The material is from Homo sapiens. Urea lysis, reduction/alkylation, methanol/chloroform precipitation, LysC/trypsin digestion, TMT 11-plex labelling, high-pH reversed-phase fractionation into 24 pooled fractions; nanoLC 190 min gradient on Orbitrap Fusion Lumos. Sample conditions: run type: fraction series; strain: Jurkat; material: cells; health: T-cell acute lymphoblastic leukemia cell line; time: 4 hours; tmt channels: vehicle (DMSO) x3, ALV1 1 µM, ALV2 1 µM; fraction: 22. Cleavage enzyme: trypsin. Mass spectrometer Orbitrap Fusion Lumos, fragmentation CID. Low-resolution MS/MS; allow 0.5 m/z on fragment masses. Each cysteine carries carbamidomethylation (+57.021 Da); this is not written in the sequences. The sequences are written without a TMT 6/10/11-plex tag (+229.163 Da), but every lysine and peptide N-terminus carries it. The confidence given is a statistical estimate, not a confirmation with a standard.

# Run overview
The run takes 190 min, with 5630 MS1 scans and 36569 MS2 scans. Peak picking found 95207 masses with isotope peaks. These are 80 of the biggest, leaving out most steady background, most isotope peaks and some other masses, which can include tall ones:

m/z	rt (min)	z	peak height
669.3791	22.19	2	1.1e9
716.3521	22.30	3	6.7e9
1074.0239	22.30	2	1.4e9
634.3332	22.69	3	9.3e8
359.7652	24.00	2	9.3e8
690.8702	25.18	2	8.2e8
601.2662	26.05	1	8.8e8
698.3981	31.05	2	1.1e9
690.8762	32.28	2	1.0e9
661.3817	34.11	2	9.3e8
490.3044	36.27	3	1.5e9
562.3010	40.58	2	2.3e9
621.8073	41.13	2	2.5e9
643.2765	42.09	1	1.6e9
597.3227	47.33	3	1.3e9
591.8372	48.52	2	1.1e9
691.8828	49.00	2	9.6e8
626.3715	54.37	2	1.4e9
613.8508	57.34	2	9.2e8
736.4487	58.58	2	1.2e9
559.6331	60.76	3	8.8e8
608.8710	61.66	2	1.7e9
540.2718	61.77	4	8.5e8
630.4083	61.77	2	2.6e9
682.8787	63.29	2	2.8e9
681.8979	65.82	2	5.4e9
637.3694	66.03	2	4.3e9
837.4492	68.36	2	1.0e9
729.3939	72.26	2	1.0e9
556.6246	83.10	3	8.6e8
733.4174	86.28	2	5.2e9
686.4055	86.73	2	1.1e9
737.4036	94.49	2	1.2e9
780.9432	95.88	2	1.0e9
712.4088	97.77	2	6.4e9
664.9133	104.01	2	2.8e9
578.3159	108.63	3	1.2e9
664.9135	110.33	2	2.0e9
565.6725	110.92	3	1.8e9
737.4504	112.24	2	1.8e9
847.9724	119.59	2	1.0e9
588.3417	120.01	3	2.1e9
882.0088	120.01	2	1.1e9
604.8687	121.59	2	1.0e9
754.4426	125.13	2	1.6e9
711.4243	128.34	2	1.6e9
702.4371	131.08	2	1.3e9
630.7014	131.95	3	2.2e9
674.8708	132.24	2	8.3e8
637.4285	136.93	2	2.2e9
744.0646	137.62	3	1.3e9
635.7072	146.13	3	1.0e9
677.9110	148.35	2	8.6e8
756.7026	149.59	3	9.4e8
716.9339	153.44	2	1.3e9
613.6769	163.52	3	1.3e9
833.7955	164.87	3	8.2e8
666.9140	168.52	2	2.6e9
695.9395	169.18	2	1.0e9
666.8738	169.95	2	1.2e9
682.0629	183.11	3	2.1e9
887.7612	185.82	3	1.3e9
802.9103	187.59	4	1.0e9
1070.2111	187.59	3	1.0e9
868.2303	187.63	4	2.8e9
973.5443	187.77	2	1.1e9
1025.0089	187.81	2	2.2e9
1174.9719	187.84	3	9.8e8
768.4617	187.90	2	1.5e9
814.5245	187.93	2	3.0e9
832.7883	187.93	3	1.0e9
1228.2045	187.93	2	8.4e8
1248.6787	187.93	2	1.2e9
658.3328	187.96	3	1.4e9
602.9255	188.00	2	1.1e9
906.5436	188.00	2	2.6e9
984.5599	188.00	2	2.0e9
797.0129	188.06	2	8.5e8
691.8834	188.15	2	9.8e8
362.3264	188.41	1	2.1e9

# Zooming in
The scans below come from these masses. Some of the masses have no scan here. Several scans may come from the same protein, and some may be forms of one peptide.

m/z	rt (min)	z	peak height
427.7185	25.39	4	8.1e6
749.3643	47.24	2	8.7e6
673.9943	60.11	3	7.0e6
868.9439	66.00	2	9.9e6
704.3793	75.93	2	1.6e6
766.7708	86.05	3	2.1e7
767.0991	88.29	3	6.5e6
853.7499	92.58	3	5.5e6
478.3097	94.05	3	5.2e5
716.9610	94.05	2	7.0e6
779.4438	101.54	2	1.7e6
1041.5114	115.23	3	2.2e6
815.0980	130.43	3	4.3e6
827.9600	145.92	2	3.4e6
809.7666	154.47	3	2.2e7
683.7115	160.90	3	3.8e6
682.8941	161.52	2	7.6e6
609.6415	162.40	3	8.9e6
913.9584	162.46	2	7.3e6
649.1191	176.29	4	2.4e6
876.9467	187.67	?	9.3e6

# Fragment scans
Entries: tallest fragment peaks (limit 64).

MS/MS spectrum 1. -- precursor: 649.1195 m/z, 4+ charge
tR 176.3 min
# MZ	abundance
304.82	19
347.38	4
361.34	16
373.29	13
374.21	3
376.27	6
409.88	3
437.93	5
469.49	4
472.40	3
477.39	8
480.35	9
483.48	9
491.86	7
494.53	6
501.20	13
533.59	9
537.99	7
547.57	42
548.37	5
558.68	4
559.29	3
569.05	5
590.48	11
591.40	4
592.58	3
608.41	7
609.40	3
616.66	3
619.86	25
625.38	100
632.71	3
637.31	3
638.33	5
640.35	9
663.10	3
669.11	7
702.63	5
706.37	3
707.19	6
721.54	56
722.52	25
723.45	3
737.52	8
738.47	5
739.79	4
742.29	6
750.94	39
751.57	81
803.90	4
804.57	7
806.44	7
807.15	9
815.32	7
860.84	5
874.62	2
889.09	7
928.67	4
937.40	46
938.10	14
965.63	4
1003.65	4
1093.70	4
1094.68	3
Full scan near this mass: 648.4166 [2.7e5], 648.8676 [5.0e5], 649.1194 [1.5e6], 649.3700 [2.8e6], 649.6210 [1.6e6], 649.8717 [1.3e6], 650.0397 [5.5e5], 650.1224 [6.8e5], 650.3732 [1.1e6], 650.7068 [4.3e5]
Sequence: LHQLPFQPTADELHFLTK
Posterior probability: 99%
From: Microtubule-associated serine/threonine-protein kinase 2 (MAST2, Q6P0Q8)
Fragment ions:
ion	m/z
b3²⁺	304.82
b4²⁺	361.34
y1	376.27
y2	477.39
b2	480.35
b6²⁺	483.48
y11³⁺	501.20
b7²⁺	547.57
y3	590.48
b3	608.41
b3 13C	609.40
b14³⁺	619.86
y14³⁺	625.38
y10²⁺	702.63
b4	721.54
b4 13C	722.52
y4	737.52
y11²⁺	750.94
y5	874.62
y14²⁺	937.40
b6	965.63
b7	1093.70
b7 13C	1094.68

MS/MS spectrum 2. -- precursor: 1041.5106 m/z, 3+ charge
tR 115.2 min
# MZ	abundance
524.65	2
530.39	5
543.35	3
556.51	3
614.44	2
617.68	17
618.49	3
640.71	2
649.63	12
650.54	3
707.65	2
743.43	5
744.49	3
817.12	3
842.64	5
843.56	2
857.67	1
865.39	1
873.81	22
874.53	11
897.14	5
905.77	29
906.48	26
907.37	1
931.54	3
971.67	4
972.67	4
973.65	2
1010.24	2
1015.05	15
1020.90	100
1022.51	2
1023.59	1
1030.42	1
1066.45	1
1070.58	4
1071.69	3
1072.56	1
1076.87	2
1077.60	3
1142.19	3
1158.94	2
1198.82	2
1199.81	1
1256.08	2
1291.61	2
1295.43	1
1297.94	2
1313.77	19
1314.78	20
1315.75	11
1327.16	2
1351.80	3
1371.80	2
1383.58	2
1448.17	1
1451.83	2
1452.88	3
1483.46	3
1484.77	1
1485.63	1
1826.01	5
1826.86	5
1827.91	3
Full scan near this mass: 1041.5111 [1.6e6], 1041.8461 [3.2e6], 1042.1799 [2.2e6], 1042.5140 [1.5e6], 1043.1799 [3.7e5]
Sequence: ELAAEVEVQDGPNEDGEM[+15.9949]FMRPGK
Posterior probability: 65%
Lower-ranked matches: ELAAEVEVQDGPNEDGEMFM[+15.9949]RPGK [35%]
The fragments leave the site open.
From: Cytochrome c1, heme protein, mitochondrial (CYC1, P08574)
Fragment ions under the best match:
ion	m/z
y3	530.39
b3	543.35
y7²⁺	556.51
b4	614.44
y9²⁺	649.63
b5	743.43
b5 13C	744.49
b6	842.64
b6 13C	843.56
y14²⁺	905.77
b7	971.67
b8	1070.58
b8 13C	1071.69
y17²⁺	1076.87
b10	1313.77
b10 13C	1314.78
b15	1826.01
b15 13C	1826.86

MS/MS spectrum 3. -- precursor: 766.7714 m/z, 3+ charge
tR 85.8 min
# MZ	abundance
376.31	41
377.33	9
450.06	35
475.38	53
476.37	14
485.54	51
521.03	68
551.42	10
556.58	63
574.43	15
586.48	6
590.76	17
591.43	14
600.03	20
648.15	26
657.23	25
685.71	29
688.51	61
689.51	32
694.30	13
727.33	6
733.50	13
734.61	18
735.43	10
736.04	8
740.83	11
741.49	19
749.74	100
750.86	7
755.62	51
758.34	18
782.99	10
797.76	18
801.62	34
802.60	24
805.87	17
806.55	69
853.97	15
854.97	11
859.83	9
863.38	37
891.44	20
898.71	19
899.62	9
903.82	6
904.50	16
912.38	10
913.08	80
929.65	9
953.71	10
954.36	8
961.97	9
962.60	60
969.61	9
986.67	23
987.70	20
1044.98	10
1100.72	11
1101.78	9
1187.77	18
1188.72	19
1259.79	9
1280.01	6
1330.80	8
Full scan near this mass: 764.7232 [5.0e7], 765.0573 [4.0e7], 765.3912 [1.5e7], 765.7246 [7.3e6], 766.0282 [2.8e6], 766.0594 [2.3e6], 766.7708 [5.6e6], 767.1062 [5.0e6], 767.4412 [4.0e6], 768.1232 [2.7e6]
Sequence: GYTPLHAAASNGQINVVK
Posterior probability: 99%
From: Serine/threonine-protein phosphatase 6 regulatory ankyrin repeat subunit B (ANKRD44, Q8N8A2)
Fragment ions:
ion	m/z
y1	376.31
y1 13C	377.33
b6²⁺	450.06
y2	475.38
y2 13C	476.37
b7²⁺	485.54
b8²⁺	521.03
b9²⁺	556.58
y3	574.43
b10²⁺	600.03
b12²⁺	685.71
y4	688.51
y4 13C	689.51
a5	733.50
b13²⁺	749.74
y5	801.62
b14²⁺	805.87
b15-H2O²⁺	853.97
b15²⁺	863.38
b16²⁺	912.38
y6	929.65
b17²⁺	961.97
b7	969.61
y7	986.67
y8	1100.72
y8 13C	1101.78
y9	1187.77

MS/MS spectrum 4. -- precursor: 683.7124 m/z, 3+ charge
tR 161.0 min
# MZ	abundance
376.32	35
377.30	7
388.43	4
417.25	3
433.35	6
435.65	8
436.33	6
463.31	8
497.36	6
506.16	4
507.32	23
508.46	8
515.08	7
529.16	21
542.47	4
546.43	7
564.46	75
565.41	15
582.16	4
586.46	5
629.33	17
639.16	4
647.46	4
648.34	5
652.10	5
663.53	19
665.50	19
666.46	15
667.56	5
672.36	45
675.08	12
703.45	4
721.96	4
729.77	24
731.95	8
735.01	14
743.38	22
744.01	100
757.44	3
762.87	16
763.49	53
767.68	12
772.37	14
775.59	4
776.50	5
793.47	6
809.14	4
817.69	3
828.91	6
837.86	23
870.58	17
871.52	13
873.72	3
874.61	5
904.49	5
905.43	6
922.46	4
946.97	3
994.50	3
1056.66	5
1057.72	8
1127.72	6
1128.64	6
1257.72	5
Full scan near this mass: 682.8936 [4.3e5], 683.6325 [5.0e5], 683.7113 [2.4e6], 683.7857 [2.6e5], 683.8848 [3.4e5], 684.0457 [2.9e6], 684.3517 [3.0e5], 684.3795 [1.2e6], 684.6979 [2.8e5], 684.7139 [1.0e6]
Sequence: ALATVNAWAEQTGMK
Posterior probability: 99%
From: Cytoskeleton-associated protein 5 (CKAP5, Q14008)
Fragment ions:
ion	m/z
y1	376.32
y1 13C	377.30
b7²⁺	435.65
y7²⁺	497.36
y2	507.32
y2 13C	508.46
b8²⁺	529.16
y3-H2O	546.43
y3 or b9²⁺	564.46
b4	586.46
b10²⁺	629.33
y4-H2O	647.46
y4	665.50
b12²⁺	743.38
b13-H2O²⁺	762.87
b13²⁺	772.37
y5-NH3	776.50
y5	793.47
b14²⁺	837.86
b7	870.58
y6-H2O	904.49
y6	922.46
b8	1056.66
b9	1127.72

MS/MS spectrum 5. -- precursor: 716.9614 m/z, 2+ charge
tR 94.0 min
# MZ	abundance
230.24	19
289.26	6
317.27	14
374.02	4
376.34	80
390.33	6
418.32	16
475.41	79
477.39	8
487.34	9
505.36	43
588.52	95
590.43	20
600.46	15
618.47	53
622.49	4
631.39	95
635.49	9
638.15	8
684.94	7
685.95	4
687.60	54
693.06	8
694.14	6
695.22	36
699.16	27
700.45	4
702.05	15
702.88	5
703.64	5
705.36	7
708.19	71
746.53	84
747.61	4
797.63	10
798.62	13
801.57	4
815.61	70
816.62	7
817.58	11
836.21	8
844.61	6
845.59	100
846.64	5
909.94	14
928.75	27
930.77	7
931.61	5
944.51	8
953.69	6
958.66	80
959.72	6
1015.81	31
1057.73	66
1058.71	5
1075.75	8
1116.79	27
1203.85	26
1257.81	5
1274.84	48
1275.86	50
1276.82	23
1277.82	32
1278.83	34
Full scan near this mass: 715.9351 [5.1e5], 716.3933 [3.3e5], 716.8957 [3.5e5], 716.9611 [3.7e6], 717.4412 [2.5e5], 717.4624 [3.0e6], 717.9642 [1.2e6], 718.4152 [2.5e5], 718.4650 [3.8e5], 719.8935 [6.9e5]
Sequence: STSIQVIVK
Posterior probability: 99%
From: DNA mismatch repair protein Mlh1 (MLH1, P40692)
Fragment ions:
ion	m/z
a1	289.26
b1	317.27
y1	376.34
a2	390.33
b2	418.32
y2	475.41
a3	477.39
b3-H2O	487.34
b3	505.36
y3	588.52
a4	590.43
b4-H2O	600.46
b4	618.47
y4	687.60
prec-H2O²⁺	708.19
b5	746.53
b5 13C	747.61
y5-H2O	797.63
y5-NH3	798.62
y5	815.61
y5 13C	816.62
a6	817.58
b6	845.59
b6 13C	846.64
y6	928.75
b7	958.66
b7 13C	959.72
y7	1015.81
b8	1057.73
b8 13C	1058.71
y8	1116.79

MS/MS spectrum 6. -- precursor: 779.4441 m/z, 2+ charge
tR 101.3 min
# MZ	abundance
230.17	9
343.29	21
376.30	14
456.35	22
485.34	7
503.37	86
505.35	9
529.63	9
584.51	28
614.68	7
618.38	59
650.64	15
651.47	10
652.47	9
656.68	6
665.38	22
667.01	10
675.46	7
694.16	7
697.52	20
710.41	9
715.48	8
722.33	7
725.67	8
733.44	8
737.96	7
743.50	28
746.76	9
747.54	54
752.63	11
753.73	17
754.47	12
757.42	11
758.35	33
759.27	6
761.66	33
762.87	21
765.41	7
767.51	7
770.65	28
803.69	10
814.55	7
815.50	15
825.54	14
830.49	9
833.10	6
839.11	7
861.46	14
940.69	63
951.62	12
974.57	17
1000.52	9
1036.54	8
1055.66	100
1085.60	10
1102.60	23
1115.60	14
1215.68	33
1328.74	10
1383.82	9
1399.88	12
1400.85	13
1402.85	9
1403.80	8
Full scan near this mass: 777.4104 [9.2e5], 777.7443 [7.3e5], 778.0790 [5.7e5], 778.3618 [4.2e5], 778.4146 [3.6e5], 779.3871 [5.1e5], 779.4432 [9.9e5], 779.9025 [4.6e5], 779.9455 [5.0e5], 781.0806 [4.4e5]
Sequence: LIQIQDN[+0.9840]GTGIR
Posterior probability: 99%
From: DNA mismatch repair protein Mlh1 (MLH1, P40692)
Fragment ions:
ion	m/z
b1	343.29
b2	456.35
y5-H2O	485.34
y5	503.37
b3	584.51
y6	618.38
b4	697.52
y7-H2O	715.48
y7	733.44
prec-H2O²⁺	770.65
b5	825.54
y8	861.46
b6	940.69
y9	974.57
b7	1055.66
y10-NH3	1085.60
y10	1102.60
y11	1215.68
b11	1383.82

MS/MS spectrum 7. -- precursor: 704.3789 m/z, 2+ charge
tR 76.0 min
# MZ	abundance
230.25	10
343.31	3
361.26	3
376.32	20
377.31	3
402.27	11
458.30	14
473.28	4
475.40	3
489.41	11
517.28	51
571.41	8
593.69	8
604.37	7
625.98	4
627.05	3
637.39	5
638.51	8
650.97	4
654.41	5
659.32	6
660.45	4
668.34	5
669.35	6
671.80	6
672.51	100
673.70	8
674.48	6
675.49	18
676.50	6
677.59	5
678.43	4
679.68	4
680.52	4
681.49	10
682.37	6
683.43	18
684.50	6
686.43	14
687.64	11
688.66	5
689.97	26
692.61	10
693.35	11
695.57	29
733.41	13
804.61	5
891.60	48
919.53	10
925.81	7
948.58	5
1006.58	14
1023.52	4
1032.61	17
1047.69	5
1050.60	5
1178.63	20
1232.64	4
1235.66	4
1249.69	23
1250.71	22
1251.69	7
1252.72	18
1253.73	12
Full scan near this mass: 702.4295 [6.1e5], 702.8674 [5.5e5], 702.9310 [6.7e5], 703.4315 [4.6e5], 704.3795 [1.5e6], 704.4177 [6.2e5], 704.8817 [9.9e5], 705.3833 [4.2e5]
Sequence: GDDSEWLK
Posterior probability: 99%
From: Cytoskeleton-associated protein 5 (CKAP5, Q14008)
Fragment ions:
ion	m/z
y1	376.32
y1 13C	377.31
b2	402.27
y2	489.41
b3	517.28
b4	604.37
y3	675.49
y3 13C	676.50
prec-H2O²⁺	695.57
b5	733.41
y4	804.61
y5	891.60
b6	919.53
y6	1006.58
b7	1032.61

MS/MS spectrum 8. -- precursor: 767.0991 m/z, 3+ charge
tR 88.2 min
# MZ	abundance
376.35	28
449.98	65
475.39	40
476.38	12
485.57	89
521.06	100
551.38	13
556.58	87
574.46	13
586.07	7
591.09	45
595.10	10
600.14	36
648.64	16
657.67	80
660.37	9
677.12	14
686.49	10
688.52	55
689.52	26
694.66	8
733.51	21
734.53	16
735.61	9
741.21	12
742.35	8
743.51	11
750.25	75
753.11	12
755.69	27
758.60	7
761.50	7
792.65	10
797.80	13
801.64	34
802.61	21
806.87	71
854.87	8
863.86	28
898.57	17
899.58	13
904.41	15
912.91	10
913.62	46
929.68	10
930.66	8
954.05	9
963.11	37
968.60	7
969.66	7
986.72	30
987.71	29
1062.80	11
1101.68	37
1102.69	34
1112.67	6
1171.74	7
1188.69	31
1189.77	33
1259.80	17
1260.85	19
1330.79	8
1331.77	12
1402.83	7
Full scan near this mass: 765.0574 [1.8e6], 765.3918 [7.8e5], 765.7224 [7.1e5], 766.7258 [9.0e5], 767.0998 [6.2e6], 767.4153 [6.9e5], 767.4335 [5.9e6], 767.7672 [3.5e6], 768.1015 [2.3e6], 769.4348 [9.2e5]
Relative to scan 3, the neutral mass is about 0.98 Da heavier. Shared peaks include that scan's b15²⁺, y1, y2, y3, y4, y5, y6 and y7.
Sequence: GYTPLHAAASN[+0.9840]GQINVVK
Posterior probability: 95%
From: Serine/threonine-protein phosphatase 6 regulatory ankyrin repeat subunit B (ANKRD44, Q8N8A2)
Fragment ions:
ion	m/z
y1	376.35
b6²⁺	449.98
y2	475.39
y2 13C	476.38
b7²⁺	485.57
b8²⁺	521.06
b3	551.38
b9²⁺	556.58
y3	574.46
y9-H2O²⁺	586.07
b10-H2O²⁺	591.09
y9²⁺	595.10
b10²⁺	600.14
b11²⁺	657.67
b12-H2O²⁺	677.12
y4	688.52
y4 13C	689.52
a5	733.51
b5-H2O	743.51
b13²⁺	750.25
b5	761.50
y5	801.64
y5 13C	802.61
b14²⁺	806.87
b15²⁺	863.86
b6	898.57
b16²⁺	912.91
y6	929.68
y7-H2O	968.60
y7	986.72
y8	1101.68
y9-NH3	1171.74
y9	1188.69
y10	1259.80
y11	1330.79

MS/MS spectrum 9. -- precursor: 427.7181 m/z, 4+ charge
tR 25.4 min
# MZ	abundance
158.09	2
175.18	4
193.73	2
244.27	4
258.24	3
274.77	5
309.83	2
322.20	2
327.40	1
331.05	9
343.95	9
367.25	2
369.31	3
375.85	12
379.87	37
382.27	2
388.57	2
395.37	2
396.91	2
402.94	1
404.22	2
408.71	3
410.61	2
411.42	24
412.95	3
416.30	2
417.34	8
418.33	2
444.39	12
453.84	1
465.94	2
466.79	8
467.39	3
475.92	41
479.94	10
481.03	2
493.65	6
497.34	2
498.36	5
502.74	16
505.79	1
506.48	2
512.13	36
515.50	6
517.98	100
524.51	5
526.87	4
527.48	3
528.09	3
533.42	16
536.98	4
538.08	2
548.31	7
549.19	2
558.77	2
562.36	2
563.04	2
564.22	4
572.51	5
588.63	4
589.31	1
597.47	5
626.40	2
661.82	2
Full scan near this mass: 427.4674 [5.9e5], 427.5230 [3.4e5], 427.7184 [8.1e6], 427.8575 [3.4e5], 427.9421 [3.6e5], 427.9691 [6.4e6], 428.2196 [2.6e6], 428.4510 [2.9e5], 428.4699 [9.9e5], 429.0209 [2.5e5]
Sequence: NGNQDEVLSEAFR
Posterior probability: 95%
From: Sentrin-specific protease 1 (SENP1, Q9P0U3)
Fragment ions:
ion	m/z
y1	175.18
y2	322.20
b5²⁺	379.87
y7²⁺	411.42
b6²⁺	444.39
y8²⁺	475.92
y9²⁺	533.42
y10²⁺	597.47

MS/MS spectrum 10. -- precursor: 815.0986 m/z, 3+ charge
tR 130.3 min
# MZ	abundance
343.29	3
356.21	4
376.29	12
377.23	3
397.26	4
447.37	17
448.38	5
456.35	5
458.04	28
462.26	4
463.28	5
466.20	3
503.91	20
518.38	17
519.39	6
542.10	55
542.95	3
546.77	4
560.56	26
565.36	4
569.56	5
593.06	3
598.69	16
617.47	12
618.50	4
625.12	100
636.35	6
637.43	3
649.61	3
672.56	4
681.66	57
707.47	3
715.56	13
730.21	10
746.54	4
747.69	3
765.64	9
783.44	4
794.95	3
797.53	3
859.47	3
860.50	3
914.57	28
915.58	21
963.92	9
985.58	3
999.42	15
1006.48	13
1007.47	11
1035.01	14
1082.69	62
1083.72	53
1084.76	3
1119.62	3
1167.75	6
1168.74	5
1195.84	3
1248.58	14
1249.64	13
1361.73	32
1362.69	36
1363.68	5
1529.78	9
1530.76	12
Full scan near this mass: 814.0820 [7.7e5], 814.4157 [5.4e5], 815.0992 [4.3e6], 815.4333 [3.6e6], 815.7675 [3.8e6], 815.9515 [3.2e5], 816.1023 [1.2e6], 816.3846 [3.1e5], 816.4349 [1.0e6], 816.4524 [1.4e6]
Sequence: QQDEEM[+15.9949]LELPAPAEVAAK
Posterior probability: 99%
From: DNA mismatch repair protein Mlh1 (MLH1, P40692)
Fragment ions:
ion	m/z
y1	376.29
y1 13C	377.23
y2	447.37
y2 13C	448.38
y7²⁺	458.04
b6²⁺	503.91
y3	518.38
y3 13C	519.39
y9²⁺	542.10
b7²⁺	560.56
y10²⁺	598.69
y4	617.47
y4 13C	618.50
b8²⁺	625.12
b9-H2O²⁺	672.56
b9²⁺	681.66
b10²⁺ or b4	730.21
y5	746.54
b11²⁺	765.64
b5	859.47
y7	914.57
y7 13C	915.58
b15²⁺	963.92
y8	985.58
b16²⁺	999.42
b6	1006.48
b6 13C	1007.47
y9	1082.69
y9 13C	1083.72
b7	1119.62
y10	1195.84
b8	1248.58
b8 13C	1249.64
b9	1361.73
b11	1529.78

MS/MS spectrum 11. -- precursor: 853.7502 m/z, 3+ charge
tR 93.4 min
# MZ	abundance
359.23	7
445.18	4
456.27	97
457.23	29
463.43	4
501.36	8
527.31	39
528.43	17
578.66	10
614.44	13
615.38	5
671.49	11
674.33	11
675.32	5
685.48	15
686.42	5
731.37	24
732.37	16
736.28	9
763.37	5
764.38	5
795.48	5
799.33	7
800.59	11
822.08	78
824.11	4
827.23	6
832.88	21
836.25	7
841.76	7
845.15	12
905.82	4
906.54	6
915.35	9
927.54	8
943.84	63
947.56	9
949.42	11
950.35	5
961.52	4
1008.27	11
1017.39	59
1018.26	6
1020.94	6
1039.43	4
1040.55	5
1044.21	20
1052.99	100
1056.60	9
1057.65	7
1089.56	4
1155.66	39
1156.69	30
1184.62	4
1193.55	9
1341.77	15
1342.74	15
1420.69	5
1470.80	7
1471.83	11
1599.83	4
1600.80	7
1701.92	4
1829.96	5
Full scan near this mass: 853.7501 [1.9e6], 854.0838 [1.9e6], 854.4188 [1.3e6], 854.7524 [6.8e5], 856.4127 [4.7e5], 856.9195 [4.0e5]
Sequence: EAALANQEVWEETQGM[+15.9949]APPSR
Posterior probability: 99%
From: HAUS augmin-like complex subunit 8 (HAUS8, Q9BT25)
Fragment ions:
ion	m/z
y4	456.27
y4 13C	457.23
b3	501.36
y5	527.31
y5 13C	528.43
b4	614.44
b4 13C	615.38
b10²⁺	671.49
y6	674.33
y6 13C	675.32
b5	685.48
b5 13C	686.42
y7	731.37
b11²⁺	736.28
b12²⁺	800.59
b14²⁺	915.35
b7	927.54
b15²⁺	943.84
b16-H2O²⁺	1008.27
b16²⁺	1017.39
b17²⁺	1052.99
b8	1056.60
b8 13C	1057.65
y10	1089.56
b9	1155.66
b9 13C	1156.69
b20²⁺	1193.55
b10	1341.77
b10 13C	1342.74
b11	1470.80
b12	1599.83

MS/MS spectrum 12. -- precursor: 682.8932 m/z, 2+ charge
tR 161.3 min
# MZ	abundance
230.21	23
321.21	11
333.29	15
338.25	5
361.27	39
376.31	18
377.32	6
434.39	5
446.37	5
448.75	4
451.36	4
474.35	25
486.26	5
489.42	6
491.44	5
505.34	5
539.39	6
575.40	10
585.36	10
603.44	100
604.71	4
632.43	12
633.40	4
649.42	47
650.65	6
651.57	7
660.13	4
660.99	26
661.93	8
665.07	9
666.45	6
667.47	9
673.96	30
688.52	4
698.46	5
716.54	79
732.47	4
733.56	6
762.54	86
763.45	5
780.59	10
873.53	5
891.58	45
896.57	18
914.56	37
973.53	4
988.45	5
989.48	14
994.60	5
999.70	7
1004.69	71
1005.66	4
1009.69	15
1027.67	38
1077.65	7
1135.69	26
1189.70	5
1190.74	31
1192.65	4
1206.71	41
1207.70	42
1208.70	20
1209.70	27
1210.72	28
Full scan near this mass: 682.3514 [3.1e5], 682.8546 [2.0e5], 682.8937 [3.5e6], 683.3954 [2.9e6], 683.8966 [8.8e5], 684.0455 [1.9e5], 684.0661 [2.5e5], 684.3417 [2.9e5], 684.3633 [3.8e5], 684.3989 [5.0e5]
Sequence: MLELPTIYR
Posterior probability: 99%
From: CST complex subunit STN1 (STN1, Q9H668)
Fragment ions:
ion	m/z
y2-NH3	321.21
a1	333.29
y2	338.25
b1	361.27
y3-NH3	434.39
y3	451.36
b2	474.35
a3	575.40
b3-H2O	585.36
b3	603.44
y5-NH3	632.43
y5-NH3 13C	633.40
y5	649.42
prec-H2O²⁺	673.96
a4	688.52
b4-H2O	698.46
b4	716.54
y6	762.54
y6 13C	763.45
y7-H2O	873.53
y7	891.58
b6-H2O	896.57
b6	914.56
a7	999.70
y8	1004.69
y8 13C	1005.66
b7-H2O	1009.69
b7	1027.67
b8	1190.74

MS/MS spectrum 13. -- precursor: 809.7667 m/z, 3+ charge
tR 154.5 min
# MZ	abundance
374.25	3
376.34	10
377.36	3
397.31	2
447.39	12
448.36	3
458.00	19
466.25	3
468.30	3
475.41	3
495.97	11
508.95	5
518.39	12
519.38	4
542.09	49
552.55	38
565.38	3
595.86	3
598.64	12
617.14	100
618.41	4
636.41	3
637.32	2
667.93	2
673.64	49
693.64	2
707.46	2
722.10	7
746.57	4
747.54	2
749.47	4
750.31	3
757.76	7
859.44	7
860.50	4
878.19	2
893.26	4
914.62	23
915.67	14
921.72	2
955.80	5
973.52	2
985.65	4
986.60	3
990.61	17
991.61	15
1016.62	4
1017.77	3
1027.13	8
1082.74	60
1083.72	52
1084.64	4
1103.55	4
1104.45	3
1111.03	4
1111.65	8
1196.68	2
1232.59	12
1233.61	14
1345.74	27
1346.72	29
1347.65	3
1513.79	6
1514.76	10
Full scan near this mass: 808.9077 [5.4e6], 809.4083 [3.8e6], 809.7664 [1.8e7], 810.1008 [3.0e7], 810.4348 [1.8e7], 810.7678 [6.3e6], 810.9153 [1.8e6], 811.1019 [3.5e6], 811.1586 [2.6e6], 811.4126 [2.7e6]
Against scan 10, this peptide measures about 16.00 Da lighter. Recurring here: that scan's y3, y5, y7, y7²⁺, y8, y9, y9²⁺ and y10²⁺. Shifted by that mass, divided by the ion's charge: that scan's b6 to 990.61, b6²⁺ to 495.97, b7 to 1103.55, b7²⁺ to 552.55, b8 to 1232.59.
Sequence: QQDEEMLELPAPAEVAAK
Posterior probability: 99%
From: DNA mismatch repair protein Mlh1 (MLH1, P40692)
Fragment ions:
ion	m/z
y1	376.34
y1 13C	377.36
y2	447.39
y2 13C	448.36
y7²⁺	458.00
b2-H2O	468.30
b6²⁺	495.97
y3	518.39
y3 13C	519.38
y9²⁺	542.09
b7²⁺	552.55
y10²⁺	598.64
b8²⁺	617.14
b9²⁺	673.64
b10²⁺	722.10
y5	746.57
y5 13C	747.54
b5	859.44
b5 13C	860.50
y7	914.62
y7 13C	915.67
b6-NH3	973.52
y8	985.65
y8 13C	986.60
b6	990.61
y9	1082.74
y9 13C	1083.72
b7	1103.55
b7 13C	1104.45
b8	1232.59
b9	1345.74
b11	1513.79

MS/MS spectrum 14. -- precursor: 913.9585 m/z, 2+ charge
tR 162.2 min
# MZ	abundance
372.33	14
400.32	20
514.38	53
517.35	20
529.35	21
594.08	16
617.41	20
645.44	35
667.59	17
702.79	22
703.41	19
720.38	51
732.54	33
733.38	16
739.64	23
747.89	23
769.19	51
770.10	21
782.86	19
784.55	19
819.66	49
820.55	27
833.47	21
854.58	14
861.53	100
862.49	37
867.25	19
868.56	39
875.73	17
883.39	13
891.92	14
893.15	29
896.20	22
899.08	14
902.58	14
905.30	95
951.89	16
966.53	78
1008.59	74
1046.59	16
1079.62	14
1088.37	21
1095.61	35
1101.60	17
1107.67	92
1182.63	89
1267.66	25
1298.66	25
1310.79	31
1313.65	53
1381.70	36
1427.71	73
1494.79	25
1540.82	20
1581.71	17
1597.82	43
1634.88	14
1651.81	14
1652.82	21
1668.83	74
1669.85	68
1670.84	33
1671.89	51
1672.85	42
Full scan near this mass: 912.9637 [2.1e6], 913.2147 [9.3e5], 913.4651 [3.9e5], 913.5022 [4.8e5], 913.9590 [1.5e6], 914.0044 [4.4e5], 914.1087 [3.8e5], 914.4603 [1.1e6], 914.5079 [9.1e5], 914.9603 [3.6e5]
Sequence: GLNMSEFVCNLSAR
Posterior probability: 99%
From: Ubiquitin carboxyl-terminal hydrolase 4 (USP4, Q13107)
Fragment ions:
ion	m/z
a2	372.33
b2	400.32
b3	514.38
a4	617.41
b4	645.44
y6-NH3	703.41
y6	720.38
b5	732.54
b5 13C	733.38
y7	819.66
y7 13C	820.55
a6	833.47
b6	861.53
b6 13C	862.49
prec-H2O²⁺	905.30
y8	966.53
b7	1008.59
a8	1079.62
y9	1095.61
b8	1107.67
y10	1182.63
b9	1267.66
y11	1313.65
b10	1381.70
y12	1427.71
b11	1494.79
y13	1540.82
b12	1581.71
b13-H2O	1634.88
b13	1652.82

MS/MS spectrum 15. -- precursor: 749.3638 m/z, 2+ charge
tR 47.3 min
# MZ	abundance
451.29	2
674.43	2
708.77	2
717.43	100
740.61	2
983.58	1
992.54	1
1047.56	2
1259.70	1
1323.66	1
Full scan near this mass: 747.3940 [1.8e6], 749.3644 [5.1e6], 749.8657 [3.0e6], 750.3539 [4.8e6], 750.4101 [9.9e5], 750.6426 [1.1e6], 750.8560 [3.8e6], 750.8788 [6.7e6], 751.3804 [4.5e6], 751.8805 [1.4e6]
Sequence: M[+15.9949]ENNLAEFER
Posterior probability: 90%
From: HAUS augmin-like complex subunit 8 (HAUS8, Q9BT25)
Fragment ions:
ion	m/z
y3	451.29
b4-NH3	717.43
b7	1047.56
b9	1323.66

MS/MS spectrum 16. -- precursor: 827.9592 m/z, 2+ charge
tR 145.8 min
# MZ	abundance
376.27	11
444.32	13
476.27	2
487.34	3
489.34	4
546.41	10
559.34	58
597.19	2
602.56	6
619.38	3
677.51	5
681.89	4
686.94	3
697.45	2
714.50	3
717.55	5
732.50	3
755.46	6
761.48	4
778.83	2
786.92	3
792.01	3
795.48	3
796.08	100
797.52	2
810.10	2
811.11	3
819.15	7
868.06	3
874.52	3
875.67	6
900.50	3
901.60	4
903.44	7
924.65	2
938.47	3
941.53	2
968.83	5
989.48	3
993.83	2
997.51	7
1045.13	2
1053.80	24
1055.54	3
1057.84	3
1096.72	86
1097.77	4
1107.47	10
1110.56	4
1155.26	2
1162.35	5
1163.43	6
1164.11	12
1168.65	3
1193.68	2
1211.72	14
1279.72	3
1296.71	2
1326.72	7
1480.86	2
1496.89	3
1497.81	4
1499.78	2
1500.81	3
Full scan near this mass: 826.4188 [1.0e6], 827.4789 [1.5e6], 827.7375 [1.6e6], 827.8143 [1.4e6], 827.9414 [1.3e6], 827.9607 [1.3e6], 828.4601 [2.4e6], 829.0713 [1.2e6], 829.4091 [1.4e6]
Sequence: VDDPVWNIQIAR
Posterior probability: 99%
From: CST complex subunit STN1 (STN1, Q9H668)
Fragment ions:
ion	m/z
b2	444.32
y4	487.34
b3	559.34
y6-NH3	697.45
y6	714.50
b5	755.46
y7	900.50
b6	941.53
b7	1055.54
y9	1096.72
y9 13C	1097.77
b8	1168.65
y10-H2O	1193.68
y10	1211.72
b9-NH3	1279.72
b9	1296.71
y11	1326.72
b11	1480.86

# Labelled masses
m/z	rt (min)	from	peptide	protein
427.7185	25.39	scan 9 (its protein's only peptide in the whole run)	NGNQDEVLSEAFR	SENP1 (rests on one peptide)
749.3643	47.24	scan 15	M[+15.9949]ENNLAEFER	HAUS8
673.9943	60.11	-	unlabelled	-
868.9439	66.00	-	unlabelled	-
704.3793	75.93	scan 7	GDDSEWLK	CKAP5
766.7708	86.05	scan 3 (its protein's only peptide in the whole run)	GYTPLHAAASNGQINVVK	ANKRD44 (rests on one peptide)
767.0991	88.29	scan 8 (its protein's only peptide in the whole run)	GYTPLHAAASN[+0.9840]GQINVVK	ANKRD44 (rests on one peptide)
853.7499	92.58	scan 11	EAALANQEVWEETQGM[+15.9949]APPSR	HAUS8
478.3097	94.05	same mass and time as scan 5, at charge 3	STSIQVIVK	MLH1
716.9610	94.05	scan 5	STSIQVIVK	MLH1
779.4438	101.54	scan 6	LIQIQDN[+0.9840]GTGIR	MLH1
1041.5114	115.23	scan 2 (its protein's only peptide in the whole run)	ELAAEVEVQDGPNEDGEM[+15.9949]FMRPGK (site uncertain)	CYC1 (rests on one peptide)
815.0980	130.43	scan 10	QQDEEM[+15.9949]LELPAPAEVAAK	MLH1
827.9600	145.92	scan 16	VDDPVWNIQIAR	STN1
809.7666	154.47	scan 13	QQDEEMLELPAPAEVAAK	MLH1
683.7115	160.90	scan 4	ALATVNAWAEQTGMK	CKAP5
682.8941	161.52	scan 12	MLELPTIYR	STN1
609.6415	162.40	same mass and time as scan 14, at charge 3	GLNMSEFVCNLSAR	USP4
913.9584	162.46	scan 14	GLNMSEFVCNLSAR	USP4
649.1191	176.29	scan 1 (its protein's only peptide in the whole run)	LHQLPFQPTADELHFLTK	MAST2 (rests on one peptide)
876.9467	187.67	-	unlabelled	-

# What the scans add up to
- Scans 4 and 7: 2 peptides of Cytoskeleton-associated protein 5 (CKAP5, Q14008). These scans cover residues 2-9 and 961-975 of its 2032 residues.
- Scans 5, 6, 10 and 13: 3 peptides of DNA mismatch repair protein Mlh1 (MLH1, P40692). These scans cover residues 44-52, 58-69 and 426-443 of its 756 residues.
- Scans 11 and 15: 2 peptides of HAUS augmin-like complex subunit 8 (HAUS8, Q9BT25). These scans cover residues 163-172 and 325-345 of its 410 residues.
- Scans 12 and 16: 2 peptides of CST complex subunit STN1 (STN1, Q9H668). These scans cover residues 155-175 of its 368 residues.